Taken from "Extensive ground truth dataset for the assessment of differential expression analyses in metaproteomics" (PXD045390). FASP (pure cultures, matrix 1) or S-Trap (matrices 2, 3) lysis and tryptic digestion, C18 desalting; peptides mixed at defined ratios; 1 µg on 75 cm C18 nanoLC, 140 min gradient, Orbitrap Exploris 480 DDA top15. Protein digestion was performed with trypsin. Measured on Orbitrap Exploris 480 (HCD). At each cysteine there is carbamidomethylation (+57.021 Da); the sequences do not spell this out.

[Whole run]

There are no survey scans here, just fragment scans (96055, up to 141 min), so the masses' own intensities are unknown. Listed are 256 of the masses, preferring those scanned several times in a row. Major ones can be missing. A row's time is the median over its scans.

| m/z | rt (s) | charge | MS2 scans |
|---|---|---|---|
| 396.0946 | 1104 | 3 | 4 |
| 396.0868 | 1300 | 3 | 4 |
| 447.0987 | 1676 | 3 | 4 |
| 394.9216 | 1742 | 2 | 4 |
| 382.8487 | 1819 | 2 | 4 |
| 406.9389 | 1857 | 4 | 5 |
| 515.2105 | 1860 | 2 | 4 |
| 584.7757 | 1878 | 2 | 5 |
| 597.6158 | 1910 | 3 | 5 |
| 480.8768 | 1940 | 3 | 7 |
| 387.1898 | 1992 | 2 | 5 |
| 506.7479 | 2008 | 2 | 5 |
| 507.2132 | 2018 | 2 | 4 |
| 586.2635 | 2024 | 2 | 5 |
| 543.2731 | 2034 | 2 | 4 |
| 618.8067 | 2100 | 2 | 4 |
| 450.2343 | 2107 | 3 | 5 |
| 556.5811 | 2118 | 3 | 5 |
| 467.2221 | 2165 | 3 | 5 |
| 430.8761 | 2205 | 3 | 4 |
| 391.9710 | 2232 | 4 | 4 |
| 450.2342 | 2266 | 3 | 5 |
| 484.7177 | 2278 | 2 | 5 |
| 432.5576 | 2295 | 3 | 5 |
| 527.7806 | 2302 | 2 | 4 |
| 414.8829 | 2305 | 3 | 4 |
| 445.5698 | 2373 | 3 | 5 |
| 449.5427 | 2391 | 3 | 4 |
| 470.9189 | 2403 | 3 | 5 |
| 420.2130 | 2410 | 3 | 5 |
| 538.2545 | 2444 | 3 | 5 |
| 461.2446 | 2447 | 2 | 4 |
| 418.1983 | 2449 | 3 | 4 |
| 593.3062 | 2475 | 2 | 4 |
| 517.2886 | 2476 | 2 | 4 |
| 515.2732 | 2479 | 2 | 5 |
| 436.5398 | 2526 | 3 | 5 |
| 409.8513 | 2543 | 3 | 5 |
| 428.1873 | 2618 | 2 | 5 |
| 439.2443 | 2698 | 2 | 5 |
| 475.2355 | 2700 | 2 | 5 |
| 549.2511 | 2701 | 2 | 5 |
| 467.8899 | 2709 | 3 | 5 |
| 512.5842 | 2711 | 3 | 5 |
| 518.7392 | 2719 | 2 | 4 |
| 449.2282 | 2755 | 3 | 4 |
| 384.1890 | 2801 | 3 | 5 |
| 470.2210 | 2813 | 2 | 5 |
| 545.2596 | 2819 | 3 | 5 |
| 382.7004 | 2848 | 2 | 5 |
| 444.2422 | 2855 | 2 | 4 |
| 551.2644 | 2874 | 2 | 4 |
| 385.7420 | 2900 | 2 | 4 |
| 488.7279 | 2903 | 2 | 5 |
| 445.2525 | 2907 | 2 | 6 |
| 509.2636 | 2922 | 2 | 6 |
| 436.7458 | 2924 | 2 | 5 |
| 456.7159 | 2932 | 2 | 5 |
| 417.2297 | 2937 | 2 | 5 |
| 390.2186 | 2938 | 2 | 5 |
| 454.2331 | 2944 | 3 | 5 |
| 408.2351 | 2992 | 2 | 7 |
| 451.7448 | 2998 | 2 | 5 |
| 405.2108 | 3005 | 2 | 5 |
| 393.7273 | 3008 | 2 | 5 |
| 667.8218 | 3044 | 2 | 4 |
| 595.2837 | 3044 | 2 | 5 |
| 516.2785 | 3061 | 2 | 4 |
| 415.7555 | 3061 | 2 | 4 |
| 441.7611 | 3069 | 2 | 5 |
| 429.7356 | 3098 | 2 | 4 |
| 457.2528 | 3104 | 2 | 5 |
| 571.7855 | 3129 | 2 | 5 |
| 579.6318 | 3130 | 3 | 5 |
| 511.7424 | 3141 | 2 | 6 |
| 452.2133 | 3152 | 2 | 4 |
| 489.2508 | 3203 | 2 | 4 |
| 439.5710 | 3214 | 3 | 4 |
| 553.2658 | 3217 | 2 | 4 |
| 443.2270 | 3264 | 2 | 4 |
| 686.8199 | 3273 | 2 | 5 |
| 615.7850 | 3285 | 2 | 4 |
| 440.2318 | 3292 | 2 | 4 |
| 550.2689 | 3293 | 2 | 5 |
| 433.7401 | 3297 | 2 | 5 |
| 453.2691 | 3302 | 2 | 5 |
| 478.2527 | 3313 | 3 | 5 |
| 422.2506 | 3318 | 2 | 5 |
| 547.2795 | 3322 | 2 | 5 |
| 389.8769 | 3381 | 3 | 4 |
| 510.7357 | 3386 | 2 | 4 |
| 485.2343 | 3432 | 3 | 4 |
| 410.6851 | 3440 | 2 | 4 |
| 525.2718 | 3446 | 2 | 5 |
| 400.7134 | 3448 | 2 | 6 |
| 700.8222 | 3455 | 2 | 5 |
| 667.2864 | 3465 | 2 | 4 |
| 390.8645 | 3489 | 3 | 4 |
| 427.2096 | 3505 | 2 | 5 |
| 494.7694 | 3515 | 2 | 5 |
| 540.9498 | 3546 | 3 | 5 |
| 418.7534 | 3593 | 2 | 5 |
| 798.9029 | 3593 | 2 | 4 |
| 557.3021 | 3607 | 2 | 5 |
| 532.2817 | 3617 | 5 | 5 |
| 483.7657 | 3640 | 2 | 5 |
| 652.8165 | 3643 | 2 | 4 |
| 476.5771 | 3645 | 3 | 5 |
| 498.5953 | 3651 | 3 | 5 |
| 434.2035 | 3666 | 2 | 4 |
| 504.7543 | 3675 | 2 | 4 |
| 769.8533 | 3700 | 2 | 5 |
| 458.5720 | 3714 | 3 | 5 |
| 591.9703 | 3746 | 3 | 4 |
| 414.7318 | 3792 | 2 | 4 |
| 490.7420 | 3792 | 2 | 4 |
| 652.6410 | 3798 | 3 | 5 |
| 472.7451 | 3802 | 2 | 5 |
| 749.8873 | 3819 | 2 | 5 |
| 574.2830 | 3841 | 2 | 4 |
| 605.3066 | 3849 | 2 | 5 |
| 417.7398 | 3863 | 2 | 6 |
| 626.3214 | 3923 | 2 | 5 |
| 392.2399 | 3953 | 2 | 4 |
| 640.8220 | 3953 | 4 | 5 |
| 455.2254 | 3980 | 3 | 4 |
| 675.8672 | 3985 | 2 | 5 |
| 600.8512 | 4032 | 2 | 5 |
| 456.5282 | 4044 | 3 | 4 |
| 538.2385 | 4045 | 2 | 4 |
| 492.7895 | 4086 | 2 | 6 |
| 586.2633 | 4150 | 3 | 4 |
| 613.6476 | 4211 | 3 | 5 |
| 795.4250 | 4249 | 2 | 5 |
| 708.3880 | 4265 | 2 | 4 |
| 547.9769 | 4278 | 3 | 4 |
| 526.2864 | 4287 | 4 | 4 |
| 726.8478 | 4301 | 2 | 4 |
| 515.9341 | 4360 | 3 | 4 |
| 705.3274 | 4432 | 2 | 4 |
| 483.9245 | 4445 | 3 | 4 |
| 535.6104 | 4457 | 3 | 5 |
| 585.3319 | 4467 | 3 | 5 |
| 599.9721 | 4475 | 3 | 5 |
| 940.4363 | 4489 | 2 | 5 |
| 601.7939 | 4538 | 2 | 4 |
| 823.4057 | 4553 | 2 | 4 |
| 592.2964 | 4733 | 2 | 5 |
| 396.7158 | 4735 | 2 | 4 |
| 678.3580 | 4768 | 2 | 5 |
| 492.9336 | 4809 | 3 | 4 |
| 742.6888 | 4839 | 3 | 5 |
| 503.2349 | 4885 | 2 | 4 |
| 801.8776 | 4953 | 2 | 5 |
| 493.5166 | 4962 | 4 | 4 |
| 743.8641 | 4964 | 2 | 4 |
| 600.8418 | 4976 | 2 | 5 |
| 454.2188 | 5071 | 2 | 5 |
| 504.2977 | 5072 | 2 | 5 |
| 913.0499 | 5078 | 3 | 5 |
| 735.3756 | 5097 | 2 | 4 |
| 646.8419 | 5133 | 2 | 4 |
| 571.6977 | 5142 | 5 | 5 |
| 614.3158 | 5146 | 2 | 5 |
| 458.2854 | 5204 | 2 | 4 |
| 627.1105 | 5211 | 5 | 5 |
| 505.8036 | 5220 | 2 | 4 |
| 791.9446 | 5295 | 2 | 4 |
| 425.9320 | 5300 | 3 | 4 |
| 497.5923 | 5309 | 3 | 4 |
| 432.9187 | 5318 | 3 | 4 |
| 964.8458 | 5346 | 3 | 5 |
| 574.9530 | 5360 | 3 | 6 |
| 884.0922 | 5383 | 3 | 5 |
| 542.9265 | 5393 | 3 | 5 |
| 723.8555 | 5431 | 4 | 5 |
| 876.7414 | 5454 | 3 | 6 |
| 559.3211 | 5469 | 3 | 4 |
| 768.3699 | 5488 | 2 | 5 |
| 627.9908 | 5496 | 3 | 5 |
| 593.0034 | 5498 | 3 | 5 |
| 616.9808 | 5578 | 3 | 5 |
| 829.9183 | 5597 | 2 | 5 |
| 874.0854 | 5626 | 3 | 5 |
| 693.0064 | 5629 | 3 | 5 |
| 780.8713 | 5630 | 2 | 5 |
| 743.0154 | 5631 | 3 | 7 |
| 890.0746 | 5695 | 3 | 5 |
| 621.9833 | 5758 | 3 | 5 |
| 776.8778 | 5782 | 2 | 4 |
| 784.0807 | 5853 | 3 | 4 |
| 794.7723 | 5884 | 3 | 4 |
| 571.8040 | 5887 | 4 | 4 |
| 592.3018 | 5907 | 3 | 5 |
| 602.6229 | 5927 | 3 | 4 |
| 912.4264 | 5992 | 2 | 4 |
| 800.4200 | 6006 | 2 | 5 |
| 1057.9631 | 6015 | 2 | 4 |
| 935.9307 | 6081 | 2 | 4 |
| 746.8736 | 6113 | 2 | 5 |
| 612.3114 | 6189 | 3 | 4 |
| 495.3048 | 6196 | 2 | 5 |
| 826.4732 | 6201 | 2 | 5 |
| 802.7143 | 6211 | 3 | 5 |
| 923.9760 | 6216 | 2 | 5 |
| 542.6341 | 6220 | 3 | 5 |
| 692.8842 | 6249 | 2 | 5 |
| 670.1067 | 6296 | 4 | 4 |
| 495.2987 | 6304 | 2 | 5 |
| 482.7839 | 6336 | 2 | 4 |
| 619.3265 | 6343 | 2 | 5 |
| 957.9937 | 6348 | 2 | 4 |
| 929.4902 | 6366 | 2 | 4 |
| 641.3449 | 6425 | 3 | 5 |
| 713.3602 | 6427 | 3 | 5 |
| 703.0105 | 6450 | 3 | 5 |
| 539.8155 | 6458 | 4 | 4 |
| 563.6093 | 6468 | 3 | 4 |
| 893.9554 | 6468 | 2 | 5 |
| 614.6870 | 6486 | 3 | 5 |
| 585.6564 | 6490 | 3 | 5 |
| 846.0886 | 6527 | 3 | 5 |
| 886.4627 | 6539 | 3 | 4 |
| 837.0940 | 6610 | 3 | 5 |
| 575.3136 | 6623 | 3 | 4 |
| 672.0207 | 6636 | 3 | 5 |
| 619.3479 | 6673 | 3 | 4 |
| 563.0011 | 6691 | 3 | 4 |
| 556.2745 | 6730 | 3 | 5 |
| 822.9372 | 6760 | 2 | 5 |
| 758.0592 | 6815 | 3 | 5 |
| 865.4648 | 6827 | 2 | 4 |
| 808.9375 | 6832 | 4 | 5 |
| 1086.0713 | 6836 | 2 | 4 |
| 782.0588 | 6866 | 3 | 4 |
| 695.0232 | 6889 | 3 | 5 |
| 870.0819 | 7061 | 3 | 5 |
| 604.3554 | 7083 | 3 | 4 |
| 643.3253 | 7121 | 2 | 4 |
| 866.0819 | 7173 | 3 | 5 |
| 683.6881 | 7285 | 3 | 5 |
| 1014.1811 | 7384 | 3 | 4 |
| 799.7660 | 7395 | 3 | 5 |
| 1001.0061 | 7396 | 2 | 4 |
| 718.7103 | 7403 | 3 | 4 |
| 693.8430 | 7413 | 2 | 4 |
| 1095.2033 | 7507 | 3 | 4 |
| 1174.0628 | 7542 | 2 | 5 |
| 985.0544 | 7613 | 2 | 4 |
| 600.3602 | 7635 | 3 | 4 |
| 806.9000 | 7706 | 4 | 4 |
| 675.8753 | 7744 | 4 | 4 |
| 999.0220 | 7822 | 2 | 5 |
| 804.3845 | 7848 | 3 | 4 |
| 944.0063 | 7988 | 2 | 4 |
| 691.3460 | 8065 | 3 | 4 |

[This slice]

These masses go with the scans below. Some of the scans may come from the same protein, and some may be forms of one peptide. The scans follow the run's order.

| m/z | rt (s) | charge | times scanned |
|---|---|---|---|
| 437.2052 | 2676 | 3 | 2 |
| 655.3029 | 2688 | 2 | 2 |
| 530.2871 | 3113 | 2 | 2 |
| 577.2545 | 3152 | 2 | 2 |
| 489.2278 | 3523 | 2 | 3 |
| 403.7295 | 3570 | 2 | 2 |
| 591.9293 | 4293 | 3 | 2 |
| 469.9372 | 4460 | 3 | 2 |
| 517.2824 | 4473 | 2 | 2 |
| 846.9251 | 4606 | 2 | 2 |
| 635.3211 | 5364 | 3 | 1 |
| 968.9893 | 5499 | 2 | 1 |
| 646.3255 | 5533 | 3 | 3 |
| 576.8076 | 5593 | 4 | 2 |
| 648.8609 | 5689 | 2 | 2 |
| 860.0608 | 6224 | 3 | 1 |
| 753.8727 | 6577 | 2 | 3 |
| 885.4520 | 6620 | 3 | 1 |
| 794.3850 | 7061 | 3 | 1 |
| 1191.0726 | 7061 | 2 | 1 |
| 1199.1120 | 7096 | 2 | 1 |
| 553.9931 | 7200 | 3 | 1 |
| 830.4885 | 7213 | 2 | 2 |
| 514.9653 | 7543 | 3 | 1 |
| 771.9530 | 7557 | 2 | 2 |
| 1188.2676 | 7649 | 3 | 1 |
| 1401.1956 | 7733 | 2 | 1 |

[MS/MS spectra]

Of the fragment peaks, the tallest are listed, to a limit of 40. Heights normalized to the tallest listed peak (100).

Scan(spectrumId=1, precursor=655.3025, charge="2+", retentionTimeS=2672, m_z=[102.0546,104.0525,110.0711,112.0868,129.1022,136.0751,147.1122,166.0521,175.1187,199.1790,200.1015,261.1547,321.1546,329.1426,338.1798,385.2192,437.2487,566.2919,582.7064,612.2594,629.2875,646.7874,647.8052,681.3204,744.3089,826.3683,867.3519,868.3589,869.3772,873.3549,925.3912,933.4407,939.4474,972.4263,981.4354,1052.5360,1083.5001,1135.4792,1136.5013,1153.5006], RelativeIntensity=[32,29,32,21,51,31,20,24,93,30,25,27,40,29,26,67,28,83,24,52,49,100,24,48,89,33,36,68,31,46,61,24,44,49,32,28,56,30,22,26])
Possible sequences:
#1 RLDEDDEVYR - 0.50
#2 RIDEDDEVYR - 0.50
Mass alone cannot separate the I and L versions.
Protein: Protein translocase subunit SecA (secA, Q1MB97, Rhizobium johnstonii)
Explained peaks (best match): 102.05 immonium E; 112.09 immonium R-NH3; 136.08 immonium Y; 175.12 y1; 321.15 y2-NH3; 338.18 y2; 385.22 b3; 437.25 y3; 566.29 y4; 612.26 b5-NH3; 629.29 b5; 646.79 precursor-NH3 2+; 681.32 y5; 744.31 b6; 873.35 b7; 925.39 y7; 972.43 b8; 1135.48 b9; 1153.50 y9

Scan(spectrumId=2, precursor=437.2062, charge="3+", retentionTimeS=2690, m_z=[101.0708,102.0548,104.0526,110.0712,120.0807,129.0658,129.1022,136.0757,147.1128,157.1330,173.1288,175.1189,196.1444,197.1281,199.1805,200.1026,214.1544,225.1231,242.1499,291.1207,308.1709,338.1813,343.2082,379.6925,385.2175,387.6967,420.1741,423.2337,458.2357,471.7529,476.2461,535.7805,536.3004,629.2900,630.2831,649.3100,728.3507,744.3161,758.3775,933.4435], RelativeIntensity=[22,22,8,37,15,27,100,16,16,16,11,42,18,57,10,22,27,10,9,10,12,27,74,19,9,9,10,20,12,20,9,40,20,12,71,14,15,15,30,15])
Possible sequences:
#1 RLDEDDEVYR - 0.45
#2 RIDEDDEVYR - 0.45
Mass alone cannot separate the I and L versions.
Protein: Protein translocase subunit SecA (secA, Q1MB97, Rhizobium johnstonii)
Explained peaks (best match): 102.05 immonium E; 136.08 immonium Y; 175.12 y1; 338.18 y2; 385.22 b3; 629.29 b5; 744.32 b6
Looks chimeric with: QIGAALKGDDPAR [z=3] - 242.15 b2; 343.21 y3; 458.24 y4; 630.28 y6; 758.38 y7

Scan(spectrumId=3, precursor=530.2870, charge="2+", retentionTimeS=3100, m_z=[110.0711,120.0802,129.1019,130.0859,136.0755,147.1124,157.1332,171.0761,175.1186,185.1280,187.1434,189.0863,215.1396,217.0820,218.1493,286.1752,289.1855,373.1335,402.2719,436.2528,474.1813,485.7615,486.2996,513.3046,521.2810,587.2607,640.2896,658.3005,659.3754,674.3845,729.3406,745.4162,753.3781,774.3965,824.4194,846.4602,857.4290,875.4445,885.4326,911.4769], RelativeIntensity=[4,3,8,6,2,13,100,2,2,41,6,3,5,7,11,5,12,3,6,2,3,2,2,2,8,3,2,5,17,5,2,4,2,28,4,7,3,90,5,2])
Possible sequences:
#1 ALTDEQLAAK - 0.99
Protein: Protein translocase subunit SecA (secA, Q1MB97, Rhizobium johnstonii)
Explained peaks: 129.10 y1-H2O; 130.09 y1-NH3; 147.11 y1; 157.13 a2; 185.13 b2; 187.14 LT-CO internal; 189.09 TD-CO internal; 215.14 LT internal; 217.08 TD internal; 218.15 y2; 286.18 b3; 289.19 y3; 373.13 DEQ internal; 402.27 y4; 474.18 TDEQ internal; 485.76 y9-H2O 2+; 513.30 y5-NH3; 521.28 precursor-H2O 2+; 640.29 b6-H2O; 658.30 b6; 659.38 y6; 753.38 b7-H2O; 774.40 y7; 824.42 b8-H2O; 857.43 y8-H2O; 875.44 y8

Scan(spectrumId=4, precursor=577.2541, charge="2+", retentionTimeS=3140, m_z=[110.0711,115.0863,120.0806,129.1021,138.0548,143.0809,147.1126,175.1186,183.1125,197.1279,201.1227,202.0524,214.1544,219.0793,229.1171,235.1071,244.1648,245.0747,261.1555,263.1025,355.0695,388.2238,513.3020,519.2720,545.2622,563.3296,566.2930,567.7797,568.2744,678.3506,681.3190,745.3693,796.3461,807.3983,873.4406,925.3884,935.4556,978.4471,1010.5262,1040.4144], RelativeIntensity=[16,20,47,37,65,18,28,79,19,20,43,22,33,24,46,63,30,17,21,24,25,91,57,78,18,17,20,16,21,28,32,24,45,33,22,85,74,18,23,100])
Possible sequences:
#1 LDEDDEVYR - 0.50
#2 IDEDDEVYR - 0.50
Mass alone cannot separate the I and L versions.
Protein: Protein translocase subunit SecA (secA, Q1MB97, Rhizobium johnstonii)
Explained peaks (best match): 175.12 y1; 201.12 a2; 229.12 b2; 566.29 y4; 681.32 y5; 796.35 y6; 925.39 y7; 1040.41 y8

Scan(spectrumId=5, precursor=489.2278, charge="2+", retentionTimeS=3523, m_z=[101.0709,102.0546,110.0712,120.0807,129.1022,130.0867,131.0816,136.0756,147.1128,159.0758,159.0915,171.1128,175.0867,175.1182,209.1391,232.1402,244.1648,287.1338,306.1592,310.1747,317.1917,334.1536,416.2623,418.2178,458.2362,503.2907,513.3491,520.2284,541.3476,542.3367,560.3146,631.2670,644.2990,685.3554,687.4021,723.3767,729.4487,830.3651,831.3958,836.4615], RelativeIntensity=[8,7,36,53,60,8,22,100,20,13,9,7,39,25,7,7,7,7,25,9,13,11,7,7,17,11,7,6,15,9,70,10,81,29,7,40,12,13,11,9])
Possible sequences:
#1 FWGEGPER - 0.99
Protein: DUF2491 family protein (pRL120089, Q1M514, Rhizobium johnstonii)
Explained peaks: 102.05 immonium E; 120.08 immonium F; 159.09 immonium W; 175.12 y1; 287.13 y2-NH3; 306.16 a2; 334.15 b2; 458.24 y4; 644.30 y6; 830.37 y7

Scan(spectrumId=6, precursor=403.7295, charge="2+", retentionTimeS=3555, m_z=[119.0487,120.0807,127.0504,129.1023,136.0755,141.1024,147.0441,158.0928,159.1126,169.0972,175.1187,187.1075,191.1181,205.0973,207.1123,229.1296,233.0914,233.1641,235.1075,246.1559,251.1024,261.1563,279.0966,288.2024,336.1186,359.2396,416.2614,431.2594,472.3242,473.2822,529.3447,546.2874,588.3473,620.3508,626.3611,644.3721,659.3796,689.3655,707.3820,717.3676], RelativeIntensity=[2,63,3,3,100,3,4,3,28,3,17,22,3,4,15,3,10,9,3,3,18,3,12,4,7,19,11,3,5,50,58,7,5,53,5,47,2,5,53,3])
Possible sequences:
#1 VSFGGIAR - 0.99
Protein: Protein translocase subunit SecA (secA, Q1MB97, Rhizobium johnstonii)
Explained peaks: 120.08 immonium F; 158.09 y1-NH3; 159.11 a2; 169.10 b2-H2O; 175.12 y1; 187.11 b2; 205.10 FG internal; 207.11 SF-CO internal; 229.13 y2-NH3; 235.11 SF internal; 246.16 y2; 359.24 y3; 416.26 y4; 473.28 y5; 620.35 y6; 689.37 y7-H2O; 707.38 y7

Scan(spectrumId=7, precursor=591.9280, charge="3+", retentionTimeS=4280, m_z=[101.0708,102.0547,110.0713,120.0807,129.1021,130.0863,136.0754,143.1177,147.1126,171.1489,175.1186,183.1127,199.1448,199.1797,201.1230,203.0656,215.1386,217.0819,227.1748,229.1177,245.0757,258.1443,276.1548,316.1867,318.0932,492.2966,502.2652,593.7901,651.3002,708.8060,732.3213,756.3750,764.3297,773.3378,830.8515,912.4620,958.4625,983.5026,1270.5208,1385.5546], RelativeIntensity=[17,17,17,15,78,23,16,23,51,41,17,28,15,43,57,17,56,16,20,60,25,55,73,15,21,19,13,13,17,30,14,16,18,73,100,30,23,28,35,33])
Possible sequences:
#1 LDEDDEVYRTFDEK - 0.45
#2 IDEDDEVYRTFDEK - 0.45
Mass alone cannot separate the I and L versions.
Protein: Protein translocase subunit SecA (secA, Q1MB97, Rhizobium johnstonii)
Explained peaks (best match): 102.05 immonium E; 120.08 immonium F; 129.10 y1-H2O; 130.09 y1-NH3; 136.08 immonium Y; 147.11 y1; 201.12 a2; 217.08 DE-CO internal; 229.12 b2; 245.08 DE internal; 258.14 y2-H2O; 276.15 y2; 593.79 y9 2+; 651.30 y10 2+; 764.33 y12-H2O 2+; 773.34 y12 2+; 830.85 y13 2+; 958.46 y7

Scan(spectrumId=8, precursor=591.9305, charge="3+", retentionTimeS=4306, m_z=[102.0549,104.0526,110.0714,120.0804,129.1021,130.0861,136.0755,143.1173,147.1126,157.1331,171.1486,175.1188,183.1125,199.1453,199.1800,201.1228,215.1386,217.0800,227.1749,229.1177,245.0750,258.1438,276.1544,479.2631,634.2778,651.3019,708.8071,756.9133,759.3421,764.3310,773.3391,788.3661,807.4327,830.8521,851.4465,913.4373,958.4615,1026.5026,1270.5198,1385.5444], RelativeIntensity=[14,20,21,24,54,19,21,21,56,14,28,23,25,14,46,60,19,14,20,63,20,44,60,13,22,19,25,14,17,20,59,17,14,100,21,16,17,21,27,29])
Possible sequences:
#1 LDEDDEVYRTFDEK - 0.50
#2 IDEDDEVYRTFDEK - 0.50
Mass alone cannot separate the I and L versions.
Protein: Protein translocase subunit SecA (secA, Q1MB97, Rhizobium johnstonii)
Explained peaks (best match): 102.05 immonium E; 120.08 immonium F; 129.10 y1-H2O; 130.09 y1-NH3; 136.08 immonium Y; 147.11 y1; 201.12 a2; 217.08 DE-CO internal; 229.12 b2; 245.08 DE internal; 258.14 y2-H2O; 276.15 y2; 651.30 y10 2+; 764.33 y12-H2O 2+; 773.34 y12 2+; 830.85 y13 2+; 958.46 y7

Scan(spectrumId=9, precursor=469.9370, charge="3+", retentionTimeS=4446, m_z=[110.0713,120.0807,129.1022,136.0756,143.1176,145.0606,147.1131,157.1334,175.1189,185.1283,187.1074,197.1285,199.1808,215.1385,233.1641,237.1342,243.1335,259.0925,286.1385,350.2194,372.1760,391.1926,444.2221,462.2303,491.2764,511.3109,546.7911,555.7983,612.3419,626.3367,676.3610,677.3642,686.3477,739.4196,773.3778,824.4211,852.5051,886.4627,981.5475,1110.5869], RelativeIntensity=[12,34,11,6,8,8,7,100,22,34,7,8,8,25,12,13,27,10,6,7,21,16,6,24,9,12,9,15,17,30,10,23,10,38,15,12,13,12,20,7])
Possible sequences:
#1 AIIEEILDAHKR - 0.99
Protein: Protein translocase subunit SecA (secA, Q1MB97, Rhizobium johnstonii)
Explained peaks: 110.07 immonium H; 157.13 a2; 175.12 y1; 185.13 b2; 215.14 IE-CO internal; 243.13 IE internal; 259.09 EE internal; 372.18 IEE internal; 491.28 y8 2+; 511.31 y4; 546.79 y9-H2O 2+; 555.80 y9 2+; 612.34 y10 2+; 626.34 y5; 739.42 y6; 852.51 y7; 981.55 y8; 1110.59 y9

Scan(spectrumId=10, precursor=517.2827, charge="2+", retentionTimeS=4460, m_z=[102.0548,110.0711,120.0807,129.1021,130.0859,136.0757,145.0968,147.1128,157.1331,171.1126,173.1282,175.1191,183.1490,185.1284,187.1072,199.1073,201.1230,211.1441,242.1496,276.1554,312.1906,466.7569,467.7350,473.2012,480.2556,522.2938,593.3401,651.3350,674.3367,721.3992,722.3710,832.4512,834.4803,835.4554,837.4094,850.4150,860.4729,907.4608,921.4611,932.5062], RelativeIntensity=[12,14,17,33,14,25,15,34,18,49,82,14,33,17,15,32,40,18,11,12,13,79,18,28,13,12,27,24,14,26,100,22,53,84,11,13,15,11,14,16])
Possible sequences:
#1 TPLAEFVEK - 0.99
Protein: DUF2491 family protein (pRL120089, Q1M514, Rhizobium johnstonii)
Explained peaks: 102.05 immonium E; 120.08 immonium F; 129.10 y1-H2O; 130.09 y1-NH3; 147.11 y1; 157.13 LA-CO internal; 171.11 a2; 183.15 PL-CO internal; 185.13 LA internal; 199.11 b2; 211.14 PL internal; 276.16 y2; 312.19 b3; 466.76 y8 2+; 522.29 y4; 651.34 y5; 722.37 y6; 835.46 y7; 932.51 y8
Looks chimeric with: TVLQLYAAR [z=2] - 175.12 y1; 201.12 b2; 480.26 y4; 593.34 y5; 721.40 y6; 834.48 y7

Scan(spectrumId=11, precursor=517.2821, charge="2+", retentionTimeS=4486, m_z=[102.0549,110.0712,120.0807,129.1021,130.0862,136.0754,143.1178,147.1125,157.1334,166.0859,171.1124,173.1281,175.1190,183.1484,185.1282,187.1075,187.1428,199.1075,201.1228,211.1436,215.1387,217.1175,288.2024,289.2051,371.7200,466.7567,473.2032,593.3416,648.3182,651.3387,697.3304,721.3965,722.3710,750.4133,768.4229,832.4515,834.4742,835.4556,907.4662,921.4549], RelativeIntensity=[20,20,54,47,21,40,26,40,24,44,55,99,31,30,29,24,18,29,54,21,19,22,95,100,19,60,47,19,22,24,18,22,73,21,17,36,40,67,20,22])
The same precursor as scan 10 and at about the same time. Shared peaks include that scan's b2, y1, y5, y6, y7 and y8 2+.
Possible sequences:
#1 TPLAEFVEK - 0.99
Protein: DUF2491 family protein (pRL120089, Q1M514, Rhizobium johnstonii)
Explained peaks: 102.05 immonium E; 120.08 immonium F; 129.10 y1-H2O; 130.09 y1-NH3; 147.11 y1; 171.11 a2; 199.11 b2; 466.76 y8 2+; 651.34 y5; 722.37 y6; 835.46 y7

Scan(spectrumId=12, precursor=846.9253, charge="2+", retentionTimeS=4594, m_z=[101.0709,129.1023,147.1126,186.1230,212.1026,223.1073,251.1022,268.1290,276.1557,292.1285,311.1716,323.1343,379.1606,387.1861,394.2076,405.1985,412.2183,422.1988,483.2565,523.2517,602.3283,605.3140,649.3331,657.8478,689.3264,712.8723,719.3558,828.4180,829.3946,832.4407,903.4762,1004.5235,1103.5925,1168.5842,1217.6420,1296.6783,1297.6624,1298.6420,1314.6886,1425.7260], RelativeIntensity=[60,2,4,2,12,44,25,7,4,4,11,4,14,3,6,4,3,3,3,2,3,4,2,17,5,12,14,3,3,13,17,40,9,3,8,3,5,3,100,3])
Possible sequences:
#1 SYQPNVTAINSIEEK - 0.99
Protein: Protein translocase subunit SecA (secA, Q1MB97, Rhizobium johnstonii)
Explained peaks: 101.07 immonium Q; 129.10 y1-H2O; 147.11 y1; 212.10 PN internal; 223.11 a2; 251.10 b2; 276.16 y2; 292.13 YQ internal; 311.17 PNV internal; 379.16 b3; 387.19 y3-H2O; 405.20 y3; 412.22 PNVT internal; 483.26 PNVTA internal; 605.31 y5; 649.33 y12-NH3 2+; 657.85 y12 2+; 689.33 b6; 712.87 y13-H2O 2+; 719.36 y6; 832.44 y7; 903.48 y8; 1004.52 y9; 1103.59 y10; 1217.64 y11; 1296.68 y12-H2O; 1297.66 y12-NH3; 1314.69 y12; 1425.73 y13-NH3

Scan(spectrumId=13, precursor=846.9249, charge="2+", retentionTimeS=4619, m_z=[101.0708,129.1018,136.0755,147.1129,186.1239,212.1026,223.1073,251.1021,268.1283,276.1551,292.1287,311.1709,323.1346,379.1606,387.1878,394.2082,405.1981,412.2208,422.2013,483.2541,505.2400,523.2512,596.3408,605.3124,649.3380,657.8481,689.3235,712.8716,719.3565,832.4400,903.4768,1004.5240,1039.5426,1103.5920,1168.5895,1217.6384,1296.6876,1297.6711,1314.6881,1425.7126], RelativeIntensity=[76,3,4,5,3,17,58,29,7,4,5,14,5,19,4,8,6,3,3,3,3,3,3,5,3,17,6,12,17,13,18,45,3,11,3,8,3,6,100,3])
The same precursor as scan 12 and at about the same time. The peaks in common include that scan's y6, y7, y8, y9, y10, y11, y12 and y12 2+.
Possible sequences:
#1 SYQPNVTAINSIEEK - 0.99
Protein: Protein translocase subunit SecA (secA, Q1MB97, Rhizobium johnstonii)
Explained peaks: 101.07 immonium Q; 129.10 y1-H2O; 136.08 immonium Y; 147.11 y1; 212.10 PN internal; 223.11 a2; 251.10 b2; 276.16 y2; 292.13 YQ internal; 311.17 PNV internal; 379.16 b3; 387.19 y3-H2O; 405.20 y3; 412.22 PNVT internal; 483.25 PNVTA internal; 596.34 PNVTAI internal; 605.31 y5; 649.34 y12-NH3 2+; 657.85 y12 2+; 689.32 b6; 712.87 y13-H2O 2+; 719.36 y6; 832.44 y7; 903.48 y8; 1004.52 y9; 1103.59 y10; 1217.64 y11; 1296.69 y12-H2O; 1297.67 y12-NH3; 1314.69 y12; 1425.71 y13-NH3

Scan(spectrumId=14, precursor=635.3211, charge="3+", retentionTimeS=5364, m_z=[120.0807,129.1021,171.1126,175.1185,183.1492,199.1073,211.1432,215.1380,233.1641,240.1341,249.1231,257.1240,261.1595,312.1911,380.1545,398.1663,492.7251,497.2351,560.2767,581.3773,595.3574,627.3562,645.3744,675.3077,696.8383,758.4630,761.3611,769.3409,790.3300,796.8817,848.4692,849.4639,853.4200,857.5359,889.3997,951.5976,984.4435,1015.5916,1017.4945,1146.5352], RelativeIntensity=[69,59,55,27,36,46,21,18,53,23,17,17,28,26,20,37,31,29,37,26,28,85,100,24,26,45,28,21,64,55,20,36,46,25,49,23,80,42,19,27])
Compared with scan 10, this peptide measures about 870.39 Da heavier. Recurring here: that scan's b2 and b3. Moved by the same mass: that scan's y1 to 1017.49 (y9 here), y2 to 1146.54 (y10 here).
Possible sequences:
#1 TPLAEFVEKVDDGEAQR - 0.99
Protein: DUF2491 family protein (pRL120089, Q1M514, Rhizobium johnstonii)
Explained peaks: 120.08 immonium F; 171.11 a2; 175.12 y1; 199.11 b2; 312.19 b3; 560.28 y5; 675.31 y6; 696.84 y12 2+; 761.36 y13 2+; 790.33 y7; 796.88 y14 2+; 853.42 y15 2+; 889.40 y8; 1017.49 y9; 1146.54 y10

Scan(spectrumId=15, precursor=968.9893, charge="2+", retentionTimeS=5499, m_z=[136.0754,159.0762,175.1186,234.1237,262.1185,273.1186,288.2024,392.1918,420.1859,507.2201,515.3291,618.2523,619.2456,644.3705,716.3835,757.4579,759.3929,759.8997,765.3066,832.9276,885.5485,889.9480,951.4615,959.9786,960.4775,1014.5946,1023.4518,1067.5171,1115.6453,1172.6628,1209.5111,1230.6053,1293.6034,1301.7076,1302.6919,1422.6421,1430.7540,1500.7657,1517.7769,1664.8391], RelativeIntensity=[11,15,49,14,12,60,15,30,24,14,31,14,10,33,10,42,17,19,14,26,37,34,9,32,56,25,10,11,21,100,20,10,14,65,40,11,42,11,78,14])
Possible sequences:
#1 SANFSEEGTEKLENLLR - 0.99
Protein: Protein translocase subunit SecA (secA, Q1MB97, Rhizobium johnstonii)
Explained peaks: 159.08 b2; 175.12 y1; 234.12 NF-CO internal; 262.12 NF internal; 273.12 b3; 288.20 y2; 392.19 a4; 420.19 b4; 507.22 b5; 515.33 y4; 618.25 b6-H2O; 644.37 y5; 757.46 y6; 759.39 y13 2+; 759.90 y13 2+ M+1; 765.31 b7; 832.93 y14 2+; 885.55 y7; 889.95 y15 2+; 959.98 precursor-H2O 2+; 960.48 precursor-NH3 2+; 1014.59 y8; 1115.65 y9; 1172.66 y10; 1293.60 b12; 1301.71 y11; 1422.64 b13; 1430.75 y12; 1500.77 y13-NH3; 1517.78 y13; 1664.84 y14

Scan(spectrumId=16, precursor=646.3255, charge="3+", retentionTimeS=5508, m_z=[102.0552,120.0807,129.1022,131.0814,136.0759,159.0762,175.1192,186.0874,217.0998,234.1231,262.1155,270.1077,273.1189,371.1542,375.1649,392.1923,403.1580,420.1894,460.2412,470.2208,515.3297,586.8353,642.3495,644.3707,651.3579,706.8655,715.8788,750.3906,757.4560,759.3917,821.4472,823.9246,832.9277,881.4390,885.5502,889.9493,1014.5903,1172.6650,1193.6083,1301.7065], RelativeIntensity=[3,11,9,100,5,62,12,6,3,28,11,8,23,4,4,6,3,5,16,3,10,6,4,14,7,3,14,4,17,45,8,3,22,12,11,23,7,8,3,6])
Same neutral mass as scan 15, at another charge and at about the same time. Shared peaks include that scan's y6, y7, y8, y10, y11, y13 2+, y14 2+ and y15 2+.
Possible sequences:
#1 SANFSEEGTEKLENLLR - 0.99
Protein: Protein translocase subunit SecA (secA, Q1MB97, Rhizobium johnstonii)
Explained peaks: 102.06 immonium E; 120.08 immonium F; 131.08 a2; 159.08 b2; 175.12 y1; 186.09 AN internal; 273.12 b3; 392.19 a4; 403.16 b4-NH3; 420.19 b4; 515.33 y4; 586.84 y10 2+; 642.35 y11-H2O 2+; 644.37 y5; 651.36 y11 2+; 706.87 y12-H2O 2+; 715.88 y12 2+; 750.39 y13-H2O 2+; 757.46 y6; 759.39 y13 2+; 823.92 y14-H2O 2+; 832.93 y14 2+; 881.44 y15-NH3 2+; 885.55 y7; 889.95 y15 2+; 1014.59 y8; 1172.67 y10; 1301.71 y11

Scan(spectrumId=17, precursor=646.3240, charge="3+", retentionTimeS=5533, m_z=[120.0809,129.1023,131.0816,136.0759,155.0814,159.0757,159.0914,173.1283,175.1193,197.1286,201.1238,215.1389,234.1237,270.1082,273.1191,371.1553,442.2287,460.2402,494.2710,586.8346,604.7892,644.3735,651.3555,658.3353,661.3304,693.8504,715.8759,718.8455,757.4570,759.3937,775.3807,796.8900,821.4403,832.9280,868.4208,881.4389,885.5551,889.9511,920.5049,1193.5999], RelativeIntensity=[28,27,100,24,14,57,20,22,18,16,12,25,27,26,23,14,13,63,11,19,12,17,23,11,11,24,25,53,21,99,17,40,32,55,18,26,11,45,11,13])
Same precursor as scan 16 and at about the same time. The peaks in common include that scan's y6, y7, y10 2+, y11 2+, y12 2+, y13 2+, y14 2+ and y15 2+.
Possible sequences:
#1 SANFSEEGTEKLENLLR - 0.99
Protein: Protein translocase subunit SecA (secA, Q1MB97, Rhizobium johnstonii)
Explained peaks: 120.08 immonium F; 131.08 a2; 159.08 b2; 175.12 y1; 273.12 b3; 586.83 y10 2+; 644.37 y5; 651.36 y11 2+; 715.88 y12 2+; 757.46 y6; 759.39 y13 2+; 832.93 y14 2+; 881.44 y15-NH3 2+; 885.56 y7; 889.95 y15 2+

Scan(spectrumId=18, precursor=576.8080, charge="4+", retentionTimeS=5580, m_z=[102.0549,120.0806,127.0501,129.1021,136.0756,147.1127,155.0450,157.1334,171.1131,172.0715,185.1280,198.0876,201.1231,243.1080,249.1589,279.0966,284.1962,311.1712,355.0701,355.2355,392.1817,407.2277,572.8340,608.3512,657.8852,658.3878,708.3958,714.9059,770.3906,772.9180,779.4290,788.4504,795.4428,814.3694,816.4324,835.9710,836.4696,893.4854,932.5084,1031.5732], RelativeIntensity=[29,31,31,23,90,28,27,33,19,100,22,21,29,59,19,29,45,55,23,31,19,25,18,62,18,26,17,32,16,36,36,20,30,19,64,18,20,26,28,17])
Possible sequences:
#1 GNALYDIENVAIVHHVNNALK - 0.99
Protein: Protein translocase subunit SecA (secA, Q1MB97, Rhizobium johnstonii)
Explained peaks: 102.05 immonium E; 129.10 y1-H2O; 136.08 immonium Y; 147.11 y1; 155.05 b2-NH3; 157.13 AL-CO internal; 171.11 VA internal; 172.07 b2; 185.13 AL internal; 243.11 b3; 279.10 YD internal; 284.20 VAI internal; 392.18 LYD internal; 572.83 y10 2+; 608.35 y11 2+; 657.89 y12 2+; 658.39 y6; 714.91 y13 2+; 779.43 y14 2+; 795.44 y7; 835.97 y15 2+; 836.47 y15 2+ M+1; 893.49 y16 2+; 932.51 y8; 1031.57 y9

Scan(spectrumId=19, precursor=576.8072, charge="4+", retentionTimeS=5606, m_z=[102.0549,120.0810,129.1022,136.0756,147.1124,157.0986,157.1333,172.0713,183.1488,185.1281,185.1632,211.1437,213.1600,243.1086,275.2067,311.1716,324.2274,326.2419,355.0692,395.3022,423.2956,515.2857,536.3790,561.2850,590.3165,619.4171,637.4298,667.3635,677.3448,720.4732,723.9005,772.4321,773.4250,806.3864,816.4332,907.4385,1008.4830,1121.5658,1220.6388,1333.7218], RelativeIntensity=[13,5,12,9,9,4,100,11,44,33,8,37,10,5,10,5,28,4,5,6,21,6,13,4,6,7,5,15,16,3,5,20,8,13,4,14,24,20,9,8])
The same precursor as scan 18 and at about the same time. The peaks in common include scan 18's b2, b3 and y1.
Possible sequences:
#1 GNALYDIENVAIVHHVNNALK - 0.60
Protein: Protein translocase subunit SecA (secA, Q1MB97, Rhizobium johnstonii), if the peptide is right
Explained peaks: 102.05 immonium E; 129.10 y1-H2O; 136.08 immonium Y; 147.11 y1; 172.07 b2; 243.11 b3
Looks chimeric with: AIPILVLTTESDAEKK [z=3] - 185.13 b2; 275.21 y2; 590.32 y5; 677.34 y6; 806.39 y7; 907.44 y8; 1008.48 y9; 1121.57 y10; 1220.64 y11; 1333.72 y12

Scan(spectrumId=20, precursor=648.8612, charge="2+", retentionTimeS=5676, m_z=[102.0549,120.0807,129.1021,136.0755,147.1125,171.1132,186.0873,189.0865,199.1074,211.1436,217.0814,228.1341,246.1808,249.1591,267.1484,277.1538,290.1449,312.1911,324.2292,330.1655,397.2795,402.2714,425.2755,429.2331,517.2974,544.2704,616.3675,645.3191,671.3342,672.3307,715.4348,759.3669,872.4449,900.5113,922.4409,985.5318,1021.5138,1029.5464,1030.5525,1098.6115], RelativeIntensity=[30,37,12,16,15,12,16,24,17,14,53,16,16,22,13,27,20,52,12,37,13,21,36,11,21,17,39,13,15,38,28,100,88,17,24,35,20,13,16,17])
Possible sequences:
#1 TPLIISGPLDDR - 0.99
Protein: Protein translocase subunit SecA (secA, Q1MB97, Rhizobium johnstonii)
Explained peaks: 171.11 a2; 199.11 b2; 290.14 y2; 312.19 b3; 324.23 PLI internal; 397.28 a4; 425.28 b4; 672.33 y6; 759.37 y7; 872.44 y8; 985.53 y9; 1098.61 y10
Looks chimeric with: SEIVQNLEEGQVVDGVVK [z=3] - 147.11 y1; 217.08 b2; 246.18 y2; 330.17 b3; 402.27 y4; 429.23 b4; 517.30 y5; 616.37 y6; 671.33 b6; 715.43 y7; 900.51 y9

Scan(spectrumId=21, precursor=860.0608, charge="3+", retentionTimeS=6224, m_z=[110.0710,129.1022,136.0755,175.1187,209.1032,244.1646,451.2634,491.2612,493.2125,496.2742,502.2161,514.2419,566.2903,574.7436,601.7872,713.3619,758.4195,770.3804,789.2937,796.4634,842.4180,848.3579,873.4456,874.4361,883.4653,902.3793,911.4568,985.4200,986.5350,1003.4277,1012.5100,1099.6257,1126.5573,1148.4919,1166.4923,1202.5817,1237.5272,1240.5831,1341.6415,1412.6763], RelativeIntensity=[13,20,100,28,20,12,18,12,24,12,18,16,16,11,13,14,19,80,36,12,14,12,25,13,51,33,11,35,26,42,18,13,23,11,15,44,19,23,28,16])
Possible sequences:
#1 HAAYACDITYATNNELGFDYLR - 0.99
Protein: Protein translocase subunit SecA (secA, Q1MB97, Rhizobium johnstonii)
Explained peaks: 110.07 immonium H; 136.08 immonium Y; 175.12 y1; 209.10 b2; 451.26 y3; 493.21 b9-H2O 2+; 502.22 b9 2+; 514.24 b5; 566.29 y4; 574.74 b10-H2O 2+; 713.36 y5; 770.38 y6; 789.29 b7; 848.36 b15 2+; 883.47 y7; 902.38 b8; 985.42 b9-H2O; 1003.43 b9; 1012.51 y8; 1126.56 y9; 1148.49 b10-H2O; 1166.49 b10; 1237.53 b11; 1240.58 y10; 1341.64 y11; 1412.68 y12

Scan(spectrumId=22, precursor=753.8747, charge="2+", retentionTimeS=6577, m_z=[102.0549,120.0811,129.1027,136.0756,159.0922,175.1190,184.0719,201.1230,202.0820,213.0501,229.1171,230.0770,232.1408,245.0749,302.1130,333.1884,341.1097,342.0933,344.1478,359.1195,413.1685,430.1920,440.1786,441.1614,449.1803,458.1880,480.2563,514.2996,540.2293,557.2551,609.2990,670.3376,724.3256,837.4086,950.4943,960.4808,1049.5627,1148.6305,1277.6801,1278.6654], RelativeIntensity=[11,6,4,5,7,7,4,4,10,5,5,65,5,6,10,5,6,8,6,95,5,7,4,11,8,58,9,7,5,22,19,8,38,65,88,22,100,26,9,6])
Possible sequences:
#1 NDEVVIIDEFTGR - 0.99
Protein: Protein translocase subunit SecA (secA, Q1MB97, Rhizobium johnstonii)
Explained peaks: 102.05 immonium E; 120.08 immonium F; 175.12 y1; 201.12 EV-CO internal; 202.08 a2; 213.05 b2-NH3; 229.12 EV internal; 230.08 b2; 232.14 y2; 245.07 DE internal; 333.19 y3; 341.11 b3-H2O; 342.09 b3-NH3; 344.15 DEV internal; 359.12 b3; 430.19 a4; 440.18 b4-H2O; 441.16 b4-NH3; 458.19 b4; 480.26 y4; 540.23 b5-NH3; 557.26 b5; 609.30 y5; 670.34 b6; 724.33 y6; 837.41 y7; 950.49 y8; 1049.56 y9; 1148.63 y10; 1277.68 y11

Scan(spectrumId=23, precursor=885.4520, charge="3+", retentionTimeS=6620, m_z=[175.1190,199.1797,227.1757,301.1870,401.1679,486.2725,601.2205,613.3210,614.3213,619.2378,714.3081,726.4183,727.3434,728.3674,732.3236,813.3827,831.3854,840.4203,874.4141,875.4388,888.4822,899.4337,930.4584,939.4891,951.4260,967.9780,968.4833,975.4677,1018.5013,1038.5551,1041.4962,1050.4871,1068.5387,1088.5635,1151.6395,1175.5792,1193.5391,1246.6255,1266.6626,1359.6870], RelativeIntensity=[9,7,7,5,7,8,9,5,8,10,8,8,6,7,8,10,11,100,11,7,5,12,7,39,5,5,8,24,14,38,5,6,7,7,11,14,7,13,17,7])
Possible sequences:
#1 EKVQIQPENQTLASITFQNYFR - 0.90
Protein: Protein translocase subunit SecA (secA, Q1MB97, Rhizobium johnstonii)
Explained peaks: 175.12 y1; 726.42 b6; 727.34 y5; 874.41 y6; 975.47 y7; 1088.56 y8; 1175.58 y9; 1246.63 y10; 1359.69 y11

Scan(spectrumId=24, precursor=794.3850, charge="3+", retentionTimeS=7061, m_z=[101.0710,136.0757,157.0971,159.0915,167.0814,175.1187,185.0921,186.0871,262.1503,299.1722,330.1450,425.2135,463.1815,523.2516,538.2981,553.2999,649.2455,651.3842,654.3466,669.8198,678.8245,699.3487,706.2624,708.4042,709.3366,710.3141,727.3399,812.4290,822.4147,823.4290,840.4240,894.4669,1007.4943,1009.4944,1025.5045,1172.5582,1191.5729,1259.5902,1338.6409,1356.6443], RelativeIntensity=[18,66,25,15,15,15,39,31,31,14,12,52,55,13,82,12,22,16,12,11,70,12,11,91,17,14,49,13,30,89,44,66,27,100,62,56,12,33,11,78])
Possible sequences:
#1 WTGPDGLIGQPSYDADGILYSR - 0.99
Protein: DUF2491 family protein (pRL120089, Q1M514, Rhizobium johnstonii)
Explained peaks: 101.07 immonium Q; 136.08 immonium Y; 157.10 PS-CO internal; 159.09 immonium W; 167.08 PS-H2O internal; 175.12 y1; 185.09 PS internal; 186.09 GQ internal; 262.15 y2; 299.17 IGQ internal; 425.21 y3; 463.18 PSYD internal; 538.30 y4; 553.30 PDGLIG internal; 649.25 PSYDAD internal; 651.38 y5; 669.82 y12-H2O 2+; 678.82 y12 2+; 699.35 a7; 708.40 y6; 709.34 b7-H2O; 727.34 b7; 812.43 a8; 822.41 b8-H2O; 823.43 y7; 840.42 b8; 894.47 y8; 1007.49 b10-H2O; 1009.49 y9; 1025.50 b10; 1172.56 y10; 1191.57 b12-H2O; 1259.59 y11; 1338.64 y12-H2O; 1356.64 y12

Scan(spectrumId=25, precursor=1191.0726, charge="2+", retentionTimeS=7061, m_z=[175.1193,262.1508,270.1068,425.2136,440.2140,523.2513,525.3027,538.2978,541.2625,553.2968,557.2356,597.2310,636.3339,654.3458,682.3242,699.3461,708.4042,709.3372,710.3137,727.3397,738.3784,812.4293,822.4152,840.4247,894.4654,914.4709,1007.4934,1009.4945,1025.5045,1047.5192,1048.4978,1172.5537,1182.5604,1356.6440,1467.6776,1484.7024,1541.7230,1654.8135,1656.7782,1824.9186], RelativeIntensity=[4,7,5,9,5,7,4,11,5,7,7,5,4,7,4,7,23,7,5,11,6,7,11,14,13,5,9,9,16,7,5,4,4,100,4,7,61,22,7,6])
The same neutral mass as scan 24, in a different charge state and at about the same time. The peaks in common include that scan's y2, y3, y4, y6, y8, y9, y10 and y12.
Possible sequences:
#1 WTGPDGLIGQPSYDADGILYSR - 0.99
Protein: DUF2491 family protein (pRL120089, Q1M514, Rhizobium johnstonii)
Explained peaks: 175.12 y1; 262.15 y2; 270.11 GPD internal; 425.21 y3; 538.30 y4; 553.30 PDGLIG internal; 557.24 b5; 699.35 a7; 708.40 y6; 709.34 b7-H2O; 727.34 b7; 812.43 a8; 822.42 b8-H2O; 840.42 b8; 894.47 y8; 1007.49 b10-H2O; 1009.49 y9; 1025.50 b10; 1047.52 y20 2+; 1172.55 y10; 1182.56 precursor-NH3 2+; 1356.64 y12; 1467.68 y13-NH3; 1484.70 y13; 1541.72 y14; 1654.81 y15; 1824.92 y17

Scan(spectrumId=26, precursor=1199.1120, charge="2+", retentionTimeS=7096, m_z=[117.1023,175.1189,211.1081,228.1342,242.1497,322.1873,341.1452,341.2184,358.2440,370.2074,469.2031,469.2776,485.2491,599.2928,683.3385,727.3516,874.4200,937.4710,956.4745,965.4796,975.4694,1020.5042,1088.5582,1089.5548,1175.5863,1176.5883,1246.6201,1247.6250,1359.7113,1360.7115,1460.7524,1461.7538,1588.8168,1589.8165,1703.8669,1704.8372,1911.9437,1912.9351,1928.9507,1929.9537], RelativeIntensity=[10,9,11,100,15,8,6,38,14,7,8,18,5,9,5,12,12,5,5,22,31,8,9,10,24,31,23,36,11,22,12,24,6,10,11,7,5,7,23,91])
Compared with scan 23, this peptide measures about 257.12 Da lighter. Recurring here: scan 23's y1, y5, y6, y7, y8, y9, y10 and y11.
Possible sequences:
#1 VQIQPENQTLASITFQNYFR - 0.99
Protein: Protein translocase subunit SecA (secA, Q1MB97, Rhizobium johnstonii)
Explained peaks: 175.12 y1; 211.11 b2-NH3; 228.13 b2; 242.15 QI internal; 322.19 y2; 341.15 PEN internal; 341.22 b3; 370.21 QIQ internal; 469.20 QPEN internal; 469.28 b4; 485.25 y3; 599.29 y4; 683.34 PENQTL internal; 727.35 y5; 874.42 y6; 937.47 b8; 975.47 y7; 1020.50 b9-H2O; 1088.56 y8; 1089.55 y8 M+1; 1175.59 y9; 1176.59 y9 M+1; 1246.62 y10; 1359.71 y11; 1460.75 y12; 1588.82 y13; 1589.82 y13 M+1; 1928.95 y16

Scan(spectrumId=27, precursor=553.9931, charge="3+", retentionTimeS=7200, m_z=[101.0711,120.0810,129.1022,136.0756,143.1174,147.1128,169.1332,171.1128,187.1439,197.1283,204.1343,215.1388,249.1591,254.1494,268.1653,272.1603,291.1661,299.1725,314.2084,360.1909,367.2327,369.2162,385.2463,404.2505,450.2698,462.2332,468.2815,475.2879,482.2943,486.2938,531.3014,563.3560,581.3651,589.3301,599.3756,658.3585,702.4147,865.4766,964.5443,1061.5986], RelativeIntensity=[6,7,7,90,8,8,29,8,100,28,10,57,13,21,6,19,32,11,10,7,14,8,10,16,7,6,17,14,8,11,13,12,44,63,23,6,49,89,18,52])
Possible sequences:
#1 TLVATLPVYLNALSGK - 0.99
Protein: Protein translocase subunit SecA (secA, Q1MB97, Rhizobium johnstonii)
Explained peaks: 129.10 y1-H2O; 136.08 immonium Y; 143.12 VA-CO internal; 147.11 y1; 171.11 VA internal; 187.14 a2; 197.13 b2-H2O; 204.13 y2; 215.14 b2; 254.15 VAT-H2O internal; 272.16 VAT internal; 291.17 y3; 299.17 LNA internal; 314.21 b3; 360.19 PVY internal; 367.23 b4-H2O; 385.25 b4; 404.25 y4; 462.23 YLNA internal; 468.28 b5-H2O; 475.29 y5; 486.29 b5; 531.30 y10 2+; 581.37 b6-H2O; 589.33 y6; 599.38 b6; 658.36 PVYLNA internal; 702.41 y7; 865.48 y8; 964.54 y9; 1061.60 y10

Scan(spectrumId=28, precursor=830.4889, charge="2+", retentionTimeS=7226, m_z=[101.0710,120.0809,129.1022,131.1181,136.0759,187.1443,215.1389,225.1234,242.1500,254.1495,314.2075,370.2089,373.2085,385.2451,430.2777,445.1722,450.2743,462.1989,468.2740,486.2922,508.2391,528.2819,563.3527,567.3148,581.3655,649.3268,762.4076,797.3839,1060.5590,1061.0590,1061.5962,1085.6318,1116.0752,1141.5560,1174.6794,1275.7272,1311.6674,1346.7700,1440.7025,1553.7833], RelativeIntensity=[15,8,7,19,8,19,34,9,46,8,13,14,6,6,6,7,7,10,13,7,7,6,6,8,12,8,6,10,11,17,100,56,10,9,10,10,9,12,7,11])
Same neutral mass as scan 27, at another charge and at about the same time. Recurring here: that scan's b2, b3, b4, b5 and y10.
Possible sequences:
#1 TLVATLPVYLNALSGK - 0.90
Protein: Protein translocase subunit SecA (secA, Q1MB97, Rhizobium johnstonii)
Explained peaks: 129.10 y1-H2O; 136.08 immonium Y; 187.14 a2; 215.14 b2; 314.21 b3; 385.25 b4; 486.29 b5; 581.37 b6-H2O; 1061.60 y10; 1174.68 y11; 1275.73 y12; 1346.77 y13
Looks chimeric with: QGFEIPLLIGGATTSR [z=2] - 462.20 b4; 649.33 y7; 762.41 y8; 1085.63 y11

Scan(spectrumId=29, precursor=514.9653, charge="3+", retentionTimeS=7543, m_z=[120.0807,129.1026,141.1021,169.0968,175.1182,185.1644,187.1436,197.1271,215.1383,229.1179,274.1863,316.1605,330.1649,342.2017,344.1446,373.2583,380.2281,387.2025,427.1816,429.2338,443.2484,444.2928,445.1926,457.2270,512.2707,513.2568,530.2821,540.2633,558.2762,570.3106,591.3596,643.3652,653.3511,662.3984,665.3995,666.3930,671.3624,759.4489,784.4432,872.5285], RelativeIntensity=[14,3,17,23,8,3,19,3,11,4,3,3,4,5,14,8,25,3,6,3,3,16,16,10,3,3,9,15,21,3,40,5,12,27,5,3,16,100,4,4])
Possible sequences:
#1 TLDDILIPAFAVVR - 0.99
Protein: Protein translocase subunit SecA (secA, Q1MB97, Rhizobium johnstonii)
Explained peaks: 120.08 immonium F; 141.10 PA-CO internal; 169.10 PA internal; 175.12 y1; 187.14 a2; 197.13 b2-H2O; 215.14 b2; 229.12 LD internal; 274.19 y2; 330.16 b3; 342.20 DIL internal; 344.14 LDD internal; 373.26 y3; 380.23 y7 2+; 387.20 PAFA internal; 427.18 b4-H2O; 444.29 y4; 445.19 b4; 457.23 LDDI internal; 530.28 a5; 540.26 b5-H2O; 558.28 b5; 591.36 y5; 643.37 a6; 653.35 b6-H2O; 662.40 y6; 671.36 b6; 759.45 y7; 784.44 b7; 872.53 y8

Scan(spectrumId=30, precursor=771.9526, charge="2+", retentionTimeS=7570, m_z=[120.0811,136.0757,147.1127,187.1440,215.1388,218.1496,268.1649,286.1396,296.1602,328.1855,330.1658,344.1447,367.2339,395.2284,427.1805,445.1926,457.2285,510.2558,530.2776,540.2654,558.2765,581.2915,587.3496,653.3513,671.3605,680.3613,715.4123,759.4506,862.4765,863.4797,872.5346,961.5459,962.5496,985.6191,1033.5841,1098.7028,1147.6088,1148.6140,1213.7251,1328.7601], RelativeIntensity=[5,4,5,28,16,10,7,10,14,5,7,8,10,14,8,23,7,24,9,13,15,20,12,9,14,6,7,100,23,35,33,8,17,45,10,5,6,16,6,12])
Same neutral mass as scan 29, at another charge and at about the same time. Recurring here: that scan's b2, b3, b4, b5, b6, y7 and y8.
Possible sequences:
#1 TLDDILIPAFAVVR - 0.90
Protein: Protein translocase subunit SecA (secA, Q1MB97, Rhizobium johnstonii)
Explained peaks: 120.08 immonium F; 187.14 a2; 215.14 b2; 330.17 b3; 344.14 LDD internal; 427.18 b4-H2O; 445.19 b4; 457.23 LDDI internal; 530.28 a5; 540.27 b5-H2O; 558.28 b5; 653.35 b6-H2O; 671.36 b6; 759.45 y7; 863.48 b8-H2O; 872.53 y8; 985.62 y9; 1098.70 y10; 1213.73 y11; 1328.76 y12

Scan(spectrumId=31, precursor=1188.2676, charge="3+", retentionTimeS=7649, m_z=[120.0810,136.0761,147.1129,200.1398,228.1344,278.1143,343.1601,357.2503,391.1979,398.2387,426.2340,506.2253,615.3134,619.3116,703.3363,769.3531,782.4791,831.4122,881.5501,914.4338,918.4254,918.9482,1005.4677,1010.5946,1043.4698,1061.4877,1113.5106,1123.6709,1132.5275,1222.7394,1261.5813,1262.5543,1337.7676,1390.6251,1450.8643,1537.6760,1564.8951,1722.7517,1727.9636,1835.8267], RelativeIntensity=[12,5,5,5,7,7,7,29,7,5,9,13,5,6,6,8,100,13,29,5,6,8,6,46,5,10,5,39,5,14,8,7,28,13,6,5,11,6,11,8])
Possible sequences:
#1 LAGMTGTAQTEAEEFANIYNLDVIEVPTNLPIK - 0.99
Protein: Protein translocase subunit SecA (secA, Q1MB97, Rhizobium johnstonii)
Explained peaks: 120.08 immonium F; 136.08 immonium Y; 147.11 y1; 200.14 NI-CO internal; 228.13 NI internal; 278.11 YN internal; 343.16 NLD internal; 357.25 y3; 391.20 NIY internal; 426.23 PTNL internal; 506.23 YNLD internal; 703.34 b8; 782.48 y7; 831.41 b9; 881.55 y8; 914.43 b10-H2O; 1010.59 y9; 1043.47 b11-H2O; 1061.49 b11; 1123.67 y10; 1132.53 b12; 1222.74 y11; 1261.58 b13; 1337.77 y12; 1390.63 b14; 1450.86 y13; 1537.68 b15; 1564.90 y14; 1722.75 b17; 1727.96 y15; 1835.83 b18

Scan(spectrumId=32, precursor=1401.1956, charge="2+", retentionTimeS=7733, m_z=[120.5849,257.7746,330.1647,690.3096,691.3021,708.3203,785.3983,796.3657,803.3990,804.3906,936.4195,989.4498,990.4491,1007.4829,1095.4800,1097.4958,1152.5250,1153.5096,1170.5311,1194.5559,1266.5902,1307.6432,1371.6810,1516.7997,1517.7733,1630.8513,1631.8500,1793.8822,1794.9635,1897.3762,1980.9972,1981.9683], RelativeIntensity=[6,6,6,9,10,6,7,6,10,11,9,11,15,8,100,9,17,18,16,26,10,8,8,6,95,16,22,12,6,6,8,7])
Possible sequences:
#1 SELYNTIDAYIPLLVPSDYEIDEK picked at isotope +1 - 0.90
Protein: Protein translocase subunit SecA (secA, Q1MB97, Rhizobium johnstonii)
Explained peaks: 330.16 b3; 690.31 b6-H2O; 691.30 b6-NH3; 708.32 b6; 796.37 y6; 803.40 b7-H2O; 804.39 b7-NH3; 936.42 b8; 989.45 b9-H2O; 990.45 b9-NH3; 1007.48 b9; 1095.48 y9; 1152.53 b10-H2O; 1153.51 b10-NH3; 1170.53 b10; 1194.56 y10; 1266.59 b11-NH3; 1307.64 y11; 1517.77 y13; 1630.85 y14; 1631.85 y14 M+1

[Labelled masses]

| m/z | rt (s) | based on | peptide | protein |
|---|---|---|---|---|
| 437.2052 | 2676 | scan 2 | RLDEDDEVYR (I or L uncertain) | secA |
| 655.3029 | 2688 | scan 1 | RLDEDDEVYR (I or L uncertain) | secA |
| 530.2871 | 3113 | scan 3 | ALTDEQLAAK | secA |
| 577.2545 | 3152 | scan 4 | LDEDDEVYR (I or L uncertain) | secA |
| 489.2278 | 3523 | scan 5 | FWGEGPER | DUF2491 family protein (Q1M514) |
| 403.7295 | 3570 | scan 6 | VSFGGIAR | secA |
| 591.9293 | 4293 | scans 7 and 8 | LDEDDEVYRTFDEK (I or L uncertain) | secA |
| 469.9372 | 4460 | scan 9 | AIIEEILDAHKR | secA |
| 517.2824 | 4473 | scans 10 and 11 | TPLAEFVEK | DUF2491 family protein (Q1M514) |
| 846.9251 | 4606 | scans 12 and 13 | SYQPNVTAINSIEEK | secA |
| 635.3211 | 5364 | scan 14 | TPLAEFVEKVDDGEAQR | DUF2491 family protein (Q1M514) |
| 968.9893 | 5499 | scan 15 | SANFSEEGTEKLENLLR | secA |
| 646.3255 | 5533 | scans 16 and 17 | SANFSEEGTEKLENLLR | secA |
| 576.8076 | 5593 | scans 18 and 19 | GNALYDIENVAIVHHVNNALK | secA |
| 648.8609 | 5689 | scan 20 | TPLIISGPLDDR | secA |
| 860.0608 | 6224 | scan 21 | HAAYACDITYATNNELGFDYLR | secA |
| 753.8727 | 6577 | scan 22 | NDEVVIIDEFTGR | secA |
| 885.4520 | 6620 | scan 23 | EKVQIQPENQTLASITFQNYFR | secA |
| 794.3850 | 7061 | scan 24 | WTGPDGLIGQPSYDADGILYSR | DUF2491 family protein (Q1M514) |
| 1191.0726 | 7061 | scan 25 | WTGPDGLIGQPSYDADGILYSR | DUF2491 family protein (Q1M514) |
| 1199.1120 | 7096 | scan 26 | VQIQPENQTLASITFQNYFR | secA |
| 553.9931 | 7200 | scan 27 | TLVATLPVYLNALSGK | secA |
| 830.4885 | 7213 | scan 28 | TLVATLPVYLNALSGK | secA |
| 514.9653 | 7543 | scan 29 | TLDDILIPAFAVVR | secA |
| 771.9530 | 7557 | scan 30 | TLDDILIPAFAVVR | secA |
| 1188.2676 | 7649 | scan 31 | LAGMTGTAQTEAEEFANIYNLDVIEVPTNLPIK | secA |
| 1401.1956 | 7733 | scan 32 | SELYNTIDAYIPLLVPSDYEIDEK picked at isotope +1 | secA |

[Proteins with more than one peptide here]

- Scans 1, 2, 3, 4, 6, 7, 8, 9, 12, 13, 15, 16, 17, 18, 20, 21, 22, 23, 26, 27, 28, 29, 30, 31 and 32: 18 peptides of Protein translocase subunit SecA (secA, Q1MB97, Rhizobium johnstonii). These scans cover residues 2-9, 22-36, 39-48, 61-74, 111-126, 169-190, 223-258, 261-277, 284-304, 319-331, 350-371, 376-423 and 426-437 of its 905 residues. Scan 19 may belong here too.
- Scans 5, 10, 11, 14, 24 and 25: 4 peptides of DUF2491 family protein (pRL120089, Q1M514, Rhizobium johnstonii). These scans cover residues 117-163 of its 218 residues.